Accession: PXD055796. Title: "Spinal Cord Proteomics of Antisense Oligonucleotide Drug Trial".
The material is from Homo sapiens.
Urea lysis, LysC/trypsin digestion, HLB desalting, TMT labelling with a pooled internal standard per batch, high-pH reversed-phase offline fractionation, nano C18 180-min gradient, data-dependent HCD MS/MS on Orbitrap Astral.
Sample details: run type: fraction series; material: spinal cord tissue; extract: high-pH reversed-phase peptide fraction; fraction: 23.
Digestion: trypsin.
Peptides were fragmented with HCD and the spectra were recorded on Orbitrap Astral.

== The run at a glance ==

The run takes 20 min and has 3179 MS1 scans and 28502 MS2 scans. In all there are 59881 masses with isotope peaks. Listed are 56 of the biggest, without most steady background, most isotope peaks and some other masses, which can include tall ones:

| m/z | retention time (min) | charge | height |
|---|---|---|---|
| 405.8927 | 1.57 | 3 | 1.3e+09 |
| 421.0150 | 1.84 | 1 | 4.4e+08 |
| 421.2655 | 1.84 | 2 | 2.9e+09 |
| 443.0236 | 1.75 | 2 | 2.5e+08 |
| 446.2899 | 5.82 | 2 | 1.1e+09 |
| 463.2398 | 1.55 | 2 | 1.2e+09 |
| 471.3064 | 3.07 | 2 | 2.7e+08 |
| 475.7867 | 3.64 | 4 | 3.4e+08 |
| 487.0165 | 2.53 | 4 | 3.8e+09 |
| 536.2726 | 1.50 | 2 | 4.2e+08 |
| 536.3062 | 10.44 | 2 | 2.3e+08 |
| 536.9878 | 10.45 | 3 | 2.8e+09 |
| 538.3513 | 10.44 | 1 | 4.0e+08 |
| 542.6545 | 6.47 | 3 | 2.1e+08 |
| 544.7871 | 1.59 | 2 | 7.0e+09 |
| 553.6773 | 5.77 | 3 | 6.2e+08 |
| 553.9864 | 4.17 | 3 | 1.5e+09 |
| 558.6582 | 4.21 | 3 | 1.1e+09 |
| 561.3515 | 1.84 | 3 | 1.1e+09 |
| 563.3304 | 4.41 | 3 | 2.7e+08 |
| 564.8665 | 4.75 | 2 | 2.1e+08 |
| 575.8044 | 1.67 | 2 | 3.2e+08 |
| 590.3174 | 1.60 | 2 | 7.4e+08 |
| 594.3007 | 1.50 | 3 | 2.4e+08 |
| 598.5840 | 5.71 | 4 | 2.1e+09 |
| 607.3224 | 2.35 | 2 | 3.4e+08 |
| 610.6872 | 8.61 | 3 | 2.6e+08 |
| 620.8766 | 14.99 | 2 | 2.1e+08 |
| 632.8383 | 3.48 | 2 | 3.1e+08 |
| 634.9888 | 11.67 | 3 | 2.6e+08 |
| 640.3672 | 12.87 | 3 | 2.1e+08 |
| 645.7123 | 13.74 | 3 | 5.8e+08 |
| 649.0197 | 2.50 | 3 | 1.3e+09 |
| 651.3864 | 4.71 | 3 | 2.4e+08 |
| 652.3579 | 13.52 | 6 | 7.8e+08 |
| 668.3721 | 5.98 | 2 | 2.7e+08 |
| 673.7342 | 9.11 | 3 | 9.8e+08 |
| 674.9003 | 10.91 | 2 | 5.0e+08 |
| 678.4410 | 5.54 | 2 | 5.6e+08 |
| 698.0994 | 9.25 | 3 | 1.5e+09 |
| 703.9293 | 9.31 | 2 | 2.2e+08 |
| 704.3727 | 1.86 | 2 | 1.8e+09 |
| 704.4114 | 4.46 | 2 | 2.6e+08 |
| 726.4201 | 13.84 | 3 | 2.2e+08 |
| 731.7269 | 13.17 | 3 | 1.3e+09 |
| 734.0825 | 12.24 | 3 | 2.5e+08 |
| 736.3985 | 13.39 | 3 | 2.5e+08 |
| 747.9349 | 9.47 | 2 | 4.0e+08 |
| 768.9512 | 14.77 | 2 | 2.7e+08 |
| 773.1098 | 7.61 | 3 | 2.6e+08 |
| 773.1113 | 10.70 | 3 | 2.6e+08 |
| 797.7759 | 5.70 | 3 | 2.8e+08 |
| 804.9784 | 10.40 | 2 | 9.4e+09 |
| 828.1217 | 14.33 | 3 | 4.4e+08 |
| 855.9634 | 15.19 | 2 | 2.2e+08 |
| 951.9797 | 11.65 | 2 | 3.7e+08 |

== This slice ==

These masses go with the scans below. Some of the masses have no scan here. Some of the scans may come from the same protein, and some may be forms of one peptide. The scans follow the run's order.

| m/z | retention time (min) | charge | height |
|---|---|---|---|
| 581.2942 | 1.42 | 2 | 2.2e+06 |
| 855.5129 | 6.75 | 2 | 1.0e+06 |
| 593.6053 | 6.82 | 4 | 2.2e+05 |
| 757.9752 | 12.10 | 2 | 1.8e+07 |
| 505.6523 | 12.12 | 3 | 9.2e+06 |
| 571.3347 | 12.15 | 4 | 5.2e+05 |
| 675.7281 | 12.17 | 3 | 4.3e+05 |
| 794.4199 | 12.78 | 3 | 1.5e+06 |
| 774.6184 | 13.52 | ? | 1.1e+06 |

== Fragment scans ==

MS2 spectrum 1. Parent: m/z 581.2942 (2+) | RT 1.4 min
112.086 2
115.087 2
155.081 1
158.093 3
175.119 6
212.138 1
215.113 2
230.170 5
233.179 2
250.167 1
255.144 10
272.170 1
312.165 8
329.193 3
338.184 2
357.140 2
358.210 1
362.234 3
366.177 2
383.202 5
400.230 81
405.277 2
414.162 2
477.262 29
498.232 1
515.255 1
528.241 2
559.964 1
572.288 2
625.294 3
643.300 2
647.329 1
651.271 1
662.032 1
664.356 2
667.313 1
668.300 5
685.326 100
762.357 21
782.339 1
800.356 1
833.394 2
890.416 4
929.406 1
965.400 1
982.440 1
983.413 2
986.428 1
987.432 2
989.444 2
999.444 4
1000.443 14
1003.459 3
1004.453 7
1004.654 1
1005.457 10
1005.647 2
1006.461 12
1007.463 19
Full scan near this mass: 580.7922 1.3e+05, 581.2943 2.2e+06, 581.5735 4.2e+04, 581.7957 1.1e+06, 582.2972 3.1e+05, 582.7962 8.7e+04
Likeliest peptide: [TMTpro]-GDP[Oxidation]GDAGPR 0.75
From: Collagen alpha-2(VI) chain (COL6A2, P12110), if the peptide is right
Assigned peaks:
112.086 2 R-NH3 immonium
115.087 2 ?
155.081 1 internal GP
158.093 3 y1-NH3
175.119 6 y1
212.138 1 ?
215.113 2 ?
230.170 5 ?
233.179 2 ?
250.167 1 ?
255.144 10 y2-NH3
272.170 1 y2
312.165 8 y3-NH3
329.193 3 y3
338.184 2 ?
357.140 2 internal P[Oxidation]GDA
358.210 1 ?
362.234 3 b1
366.177 2 ?
383.202 5 y4-NH3
400.230 81 y4
405.277 2 ?
414.162 2 internal P[Oxidation]GDAG
477.262 29 b2
498.232 1 y5-NH3
515.255 1 y5
528.241 2 ?
559.964 1 ?
572.288 2 ?
625.294 3 ?
643.300 2 ?
647.329 1 b4
651.271 1 ?
662.032 1 ?
664.356 2 ?
667.313 1 y7-H2O
668.300 5 y7-NH3
685.326 100 y7
762.357 21 b5
782.339 1 y8-H2O
800.356 1 y8
833.394 2 b6
890.416 4 b7
929.406 1 ?
965.400 1 ?
982.440 1 ?
983.413 2 ?
986.428 1 ?
987.432 2 ?
989.444 2 ?
999.444 4 ?
1000.443 14 ?
1003.459 3 ?
1004.453 7 ?
1004.654 1 ?
1005.457 10 ?
1005.647 2 ?
1006.461 12 ?
1007.463 19 ?

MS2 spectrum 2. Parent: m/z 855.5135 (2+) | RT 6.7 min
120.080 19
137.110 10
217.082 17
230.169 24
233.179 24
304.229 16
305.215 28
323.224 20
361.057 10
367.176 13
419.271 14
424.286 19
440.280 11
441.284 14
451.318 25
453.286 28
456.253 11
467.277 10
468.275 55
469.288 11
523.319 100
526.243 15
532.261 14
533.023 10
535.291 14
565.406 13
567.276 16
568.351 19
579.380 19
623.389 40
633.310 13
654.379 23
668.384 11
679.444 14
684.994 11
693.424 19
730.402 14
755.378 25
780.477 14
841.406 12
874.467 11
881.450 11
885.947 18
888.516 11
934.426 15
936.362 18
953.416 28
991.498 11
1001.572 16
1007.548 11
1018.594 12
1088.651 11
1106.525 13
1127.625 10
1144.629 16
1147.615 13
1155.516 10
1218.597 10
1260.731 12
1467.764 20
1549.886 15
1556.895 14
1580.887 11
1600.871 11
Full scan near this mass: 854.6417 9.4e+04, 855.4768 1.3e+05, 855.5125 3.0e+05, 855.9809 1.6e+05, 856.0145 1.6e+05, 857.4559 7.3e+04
Likeliest peptide: [TMTpro]-FAVAPNQNLK[TMTpro] 0.50
From: Collagen alpha-2(VI) chain (COL6A2, P12110), if the peptide is right
Assigned peaks:
120.080 19 F immonium
137.110 10 ?
217.082 17 ?
230.169 24 ?
233.179 24 ?
304.229 16 ?
305.215 28 cleaved tag
323.224 20 ?
361.057 10 ?
367.176 13 ?
419.271 14 ?
424.286 19 a1
440.280 11 ?
441.284 14 ?
451.318 25 y1
453.286 28 ?
456.253 11 ?
467.277 10 ?
468.275 55 ?
469.288 11 ?
523.319 100 b2
526.243 15 ?
532.261 14 ?
533.023 10 ?
535.291 14 ?
565.406 13 ?
567.276 16 ?
568.351 19 ?
579.380 19 ?
623.389 40 ?
633.310 13 ?
654.379 23 ?
668.384 11 ?
679.444 14 ?
684.994 11 ?
693.424 19 b4
730.402 14 ?
755.378 25 ?
780.477 14 ?
841.406 12 ?
874.467 11 ?
881.450 11 ?
885.947 18 ?
888.516 11 ?
934.426 15 ?
936.362 18 ?
953.416 28 ?
991.498 11 ?
1001.572 16 ?
1007.548 11 ?
1018.594 12 ?
1088.651 11 y7
1106.525 13 ?
1127.625 10 ?
1144.629 16 ?
1147.615 13 ?
1155.516 10 ?
1218.597 10 ?
1260.731 12 ?
1467.764 20 ?
1549.886 15 ?
1556.895 14 ?
1580.887 11 ?
1600.871 11 ?

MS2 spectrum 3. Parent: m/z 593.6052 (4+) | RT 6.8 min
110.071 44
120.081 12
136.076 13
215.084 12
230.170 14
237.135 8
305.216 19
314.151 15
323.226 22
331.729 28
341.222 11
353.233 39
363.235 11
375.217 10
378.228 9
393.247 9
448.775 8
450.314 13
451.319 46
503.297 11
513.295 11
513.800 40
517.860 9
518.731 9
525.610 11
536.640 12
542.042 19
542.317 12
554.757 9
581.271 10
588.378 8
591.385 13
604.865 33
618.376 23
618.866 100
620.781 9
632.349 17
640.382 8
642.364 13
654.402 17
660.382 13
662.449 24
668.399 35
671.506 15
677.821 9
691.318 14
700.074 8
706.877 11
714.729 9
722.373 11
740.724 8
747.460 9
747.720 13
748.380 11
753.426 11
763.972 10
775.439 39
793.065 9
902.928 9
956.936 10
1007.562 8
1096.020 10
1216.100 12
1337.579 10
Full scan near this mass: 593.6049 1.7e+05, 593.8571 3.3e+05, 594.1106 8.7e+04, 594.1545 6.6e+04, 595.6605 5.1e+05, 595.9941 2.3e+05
Likeliest peptide: unassigned

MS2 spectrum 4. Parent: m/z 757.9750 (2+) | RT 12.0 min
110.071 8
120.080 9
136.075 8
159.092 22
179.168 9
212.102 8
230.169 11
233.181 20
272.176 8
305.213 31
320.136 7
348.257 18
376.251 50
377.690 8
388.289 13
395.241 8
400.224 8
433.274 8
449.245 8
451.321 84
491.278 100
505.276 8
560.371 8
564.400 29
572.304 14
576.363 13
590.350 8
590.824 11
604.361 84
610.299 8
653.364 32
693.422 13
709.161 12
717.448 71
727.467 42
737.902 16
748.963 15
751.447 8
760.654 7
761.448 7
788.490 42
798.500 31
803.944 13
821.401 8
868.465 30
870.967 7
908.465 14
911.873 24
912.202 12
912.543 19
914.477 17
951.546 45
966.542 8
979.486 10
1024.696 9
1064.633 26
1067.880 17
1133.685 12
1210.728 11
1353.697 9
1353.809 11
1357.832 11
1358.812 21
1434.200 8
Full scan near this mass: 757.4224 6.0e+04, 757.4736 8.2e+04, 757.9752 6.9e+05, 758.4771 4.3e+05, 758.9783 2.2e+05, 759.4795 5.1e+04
Likeliest peptide: [TMTpro]-ADLIAYLK[TMTpro] 0.99
From: Cytochrome c (CYCS, P99999)
Assigned peaks:
110.071 8 ?
120.080 9 ?
136.075 8 Y immonium
159.092 22 ?
179.168 9 ?
212.102 8 ?
230.169 11 ?
233.181 20 ?
272.176 8 ?
305.213 31 cleaved tag
320.136 7 ?
348.257 18 a1
376.251 50 b1
377.690 8 ?
388.289 13 ?
395.241 8 ?
400.224 8 ?
433.274 8 ?
449.245 8 ?
451.321 84 y1
491.278 100 b2
505.276 8 ?
560.371 8 ?
564.400 29 y2
572.304 14 ?
576.363 13 a3
590.350 8 ?
590.824 11 ?
604.361 84 b3
610.299 8 ?
653.364 32 ?
693.422 13 ?
709.161 12 ?
717.448 71 b4
727.467 42 y3
737.902 16 ?
748.963 15 parent-H2O++
751.447 8 ?
760.654 7 ?
761.448 7 ?
788.490 42 b5
798.500 31 y4
803.944 13 ?
821.401 8 ?
868.465 30 ?
870.967 7 ?
908.465 14 ?
911.873 24 ?
912.202 12 ?
912.543 19 ?
914.477 17 ?
951.546 45 b6
966.542 8 ?
979.486 10 ?
1024.696 9 ?
1064.633 26 b7
1067.880 17 ?
1133.685 12 ?
1210.728 11 ?
1353.697 9 ?
1353.809 11 ?
1357.832 11 ?
1358.812 21 ?
1434.200 8 ?

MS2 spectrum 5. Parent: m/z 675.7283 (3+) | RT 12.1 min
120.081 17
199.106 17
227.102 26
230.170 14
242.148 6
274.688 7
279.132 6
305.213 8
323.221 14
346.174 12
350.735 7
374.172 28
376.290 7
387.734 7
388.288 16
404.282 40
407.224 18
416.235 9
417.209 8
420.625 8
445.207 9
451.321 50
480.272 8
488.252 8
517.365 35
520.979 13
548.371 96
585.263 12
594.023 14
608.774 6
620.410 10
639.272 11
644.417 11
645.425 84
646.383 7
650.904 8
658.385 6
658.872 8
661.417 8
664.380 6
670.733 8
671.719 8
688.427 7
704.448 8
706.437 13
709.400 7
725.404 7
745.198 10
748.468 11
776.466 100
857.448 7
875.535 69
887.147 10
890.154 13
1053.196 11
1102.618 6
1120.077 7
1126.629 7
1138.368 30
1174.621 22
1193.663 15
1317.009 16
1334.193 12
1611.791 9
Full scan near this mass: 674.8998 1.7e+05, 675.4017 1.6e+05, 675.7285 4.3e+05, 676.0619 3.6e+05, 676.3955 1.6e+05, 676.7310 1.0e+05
Likeliest peptide: [TMTpro]-VIQMVPEFAASPK[TMTpro] 0.99
From: Sorting nexin-29 (SNX29, Q8TEQ0)
Assigned peaks:
120.081 17 F immonium
199.106 17 internal PE-CO
227.102 26 internal PE
230.170 14 ?
242.148 6 internal IQ
274.688 7 y2++
279.132 6 ?
305.213 8 cleaved tag
323.221 14 ?
346.174 12 ?
350.735 7 ?
374.172 28 internal PEF
376.290 7 a1
387.734 7 ?
388.288 16 ?
404.282 40 b1
407.224 18 ?
416.235 9 ?
417.209 8 ?
420.625 8 ?
445.207 9 internal PEFA
451.321 50 y1
480.272 8 ?
488.252 8 ?
517.365 35 b2
520.979 13 ?
548.371 96 y2
585.263 12 ?
594.023 14 ?
608.774 6 ?
620.410 10 ?
639.272 11 ?
644.417 11 ?
645.425 84 b3
646.383 7 ?
650.904 8 ?
658.385 6 ?
658.872 8 ?
661.417 8 ?
664.380 6 ?
670.733 8 ?
671.719 8 ?
688.427 7 y4-H2O
704.448 8 ?
706.437 13 y4
709.400 7 ?
725.404 7 ?
745.198 10 ?
748.468 11 a4
776.466 100 b4
857.448 7 ?
875.535 69 b5
887.147 10 ?
890.154 13 ?
1053.196 11 ?
1102.618 6 ?
1120.077 7 ?
1126.629 7 ?
1138.368 30 ?
1174.621 22 ?
1193.663 15 ?
1317.009 16 ?
1334.193 12 ?
1611.791 9 ?

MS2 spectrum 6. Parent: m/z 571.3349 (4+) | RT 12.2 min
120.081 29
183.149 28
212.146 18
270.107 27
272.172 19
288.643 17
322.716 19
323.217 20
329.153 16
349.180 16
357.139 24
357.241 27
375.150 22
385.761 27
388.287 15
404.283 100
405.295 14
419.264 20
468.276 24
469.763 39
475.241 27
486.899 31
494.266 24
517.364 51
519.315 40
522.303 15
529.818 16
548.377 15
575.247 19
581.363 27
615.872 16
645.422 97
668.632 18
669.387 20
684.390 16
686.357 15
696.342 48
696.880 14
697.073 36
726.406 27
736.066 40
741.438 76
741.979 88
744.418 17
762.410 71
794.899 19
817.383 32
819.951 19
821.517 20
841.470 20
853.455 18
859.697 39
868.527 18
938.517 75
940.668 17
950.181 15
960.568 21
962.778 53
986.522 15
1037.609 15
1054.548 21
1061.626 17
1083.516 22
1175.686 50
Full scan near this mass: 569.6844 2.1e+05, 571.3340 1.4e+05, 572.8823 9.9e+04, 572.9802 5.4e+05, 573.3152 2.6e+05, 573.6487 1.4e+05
Likeliest peptide: [TMTpro]-VLQLSDTAIVPIGYHVPR 0.99
From: Coronin-7 (CORO7, P57737)
Assigned peaks:
120.081 29 ?
183.149 28 ?
212.146 18 ?
270.107 27 ?
272.172 19 y2
288.643 17 ?
322.716 19 ?
323.217 20 ?
329.153 16 ?
349.180 16 ?
357.139 24 ?
357.241 27 ?
375.150 22 internal SDTA
385.761 27 ?
388.287 15 ?
404.283 100 b1
405.295 14 ?
419.264 20 ?
468.276 24 ?
469.763 39 y8++
475.241 27 ?
486.899 31 ?
494.266 24 ?
517.364 51 b2
519.315 40 ?
522.303 15 ?
529.818 16 ?
548.377 15 ?
575.247 19 ?
581.363 27 ?
615.872 16 ?
645.422 97 b3
668.632 18 ?
669.387 20 ?
684.390 16 ?
686.357 15 ?
696.342 48 ?
696.880 14 ?
697.073 36 ?
726.406 27 ?
736.066 40 ?
741.438 76 ?
741.979 88 ?
744.418 17 ?
762.410 71 ?
794.899 19 ?
817.383 32 ?
819.951 19 ?
821.517 20 ?
841.470 20 y7
853.455 18 ?
859.697 39 ?
868.527 18 ?
938.517 75 y8
940.668 17 ?
950.181 15 ?
960.568 21 b6
962.778 53 ?
986.522 15 ?
1037.609 15 ?
1054.548 21 ?
1061.626 17 b7
1083.516 22 ?
1175.686 50 ?

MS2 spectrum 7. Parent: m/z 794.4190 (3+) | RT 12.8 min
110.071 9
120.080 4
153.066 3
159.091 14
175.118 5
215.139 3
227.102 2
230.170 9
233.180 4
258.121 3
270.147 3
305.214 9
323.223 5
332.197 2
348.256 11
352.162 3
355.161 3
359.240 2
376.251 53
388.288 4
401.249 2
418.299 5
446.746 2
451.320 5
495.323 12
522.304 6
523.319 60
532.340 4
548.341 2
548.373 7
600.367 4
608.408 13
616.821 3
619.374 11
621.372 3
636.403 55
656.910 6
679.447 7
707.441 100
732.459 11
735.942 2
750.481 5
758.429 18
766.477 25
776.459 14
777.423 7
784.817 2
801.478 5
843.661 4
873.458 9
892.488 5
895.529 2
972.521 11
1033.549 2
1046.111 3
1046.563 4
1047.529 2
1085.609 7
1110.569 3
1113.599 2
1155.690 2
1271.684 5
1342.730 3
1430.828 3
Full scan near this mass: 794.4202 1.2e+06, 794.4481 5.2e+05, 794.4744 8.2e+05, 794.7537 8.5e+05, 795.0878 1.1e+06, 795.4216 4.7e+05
Likeliest peptide: [TMTpro]-LNSLC[Carbamidomethyl]M[Oxidation]AWLVDHVYAIR 0.99
From: Serine/threonine-protein phosphatase 2A 65 kDa regulatory subunit A alpha isoform (PPP2R1A, P30153) (or a close relative)
Assigned peaks:
110.071 9 H immonium
120.080 4 ?
153.066 3 ?
159.091 14 W immonium
175.118 5 y1
215.139 3 ?
227.102 2 ?
230.170 9 ?
233.180 4 ?
258.121 3 ?
270.147 3 ?
305.214 9 cleaved tag
323.223 5 ?
332.197 2 ?
348.256 11 ?
352.162 3 internal VDH
355.161 3 ?
359.240 2 y3
376.251 53 ?
388.288 4 ?
401.249 2 ?
418.299 5 b1
446.746 2 ?
451.320 5 ?
495.323 12 ?
522.304 6 y4
523.319 60 ?
532.340 4 b2
548.341 2 ?
548.373 7 ?
600.367 4 ?
608.408 13 ?
616.821 3 ?
619.374 11 b3
621.372 3 y5
636.403 55 ?
656.910 6 ?
679.447 7 ?
707.441 100 ?
732.459 11 b4
735.942 2 ?
750.481 5 ?
758.429 18 y6
766.477 25 ?
776.459 14 ?
777.423 7 ?
784.817 2 ?
801.478 5 ?
843.661 4 ?
873.458 9 y7
892.488 5 b5
895.529 2 ?
972.521 11 y8
1033.549 2 ?
1046.111 3 ?
1046.563 4 b7-CH4SO
1047.529 2 b15++
1085.609 7 y9
1110.569 3 b7
1113.599 2 ?
1155.690 2 ?
1271.684 5 y10
1342.730 3 y11
1430.828 3 ?

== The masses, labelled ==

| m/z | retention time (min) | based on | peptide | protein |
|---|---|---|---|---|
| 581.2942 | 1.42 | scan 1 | [TMTpro]-GDP[Oxidation]GDAGPR (uncertain) | COL6A2, if the peptide is right |
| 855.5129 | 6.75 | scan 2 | [TMTpro]-FAVAPNQNLK[TMTpro] (uncertain) | COL6A2, if the peptide is right |
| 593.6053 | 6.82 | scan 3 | no label | - |
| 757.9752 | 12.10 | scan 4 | [TMTpro]-ADLIAYLK[TMTpro] | CYCS |
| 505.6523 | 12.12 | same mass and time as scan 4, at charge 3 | [TMTpro]-ADLIAYLK[TMTpro] | CYCS |
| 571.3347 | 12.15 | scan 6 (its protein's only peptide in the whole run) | [TMTpro]-VLQLSDTAIVPIGYHVPR | CORO7 (rests on one peptide) |
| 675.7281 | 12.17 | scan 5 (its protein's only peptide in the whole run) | [TMTpro]-VIQMVPEFAASPK[TMTpro] | SNX29 (rests on one peptide) |
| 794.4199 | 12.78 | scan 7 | [TMTpro]-LNSLC[Carbamidomethyl]M[Oxidation]AWLVDHVYAIR | PPP2R1A (or a close relative) |
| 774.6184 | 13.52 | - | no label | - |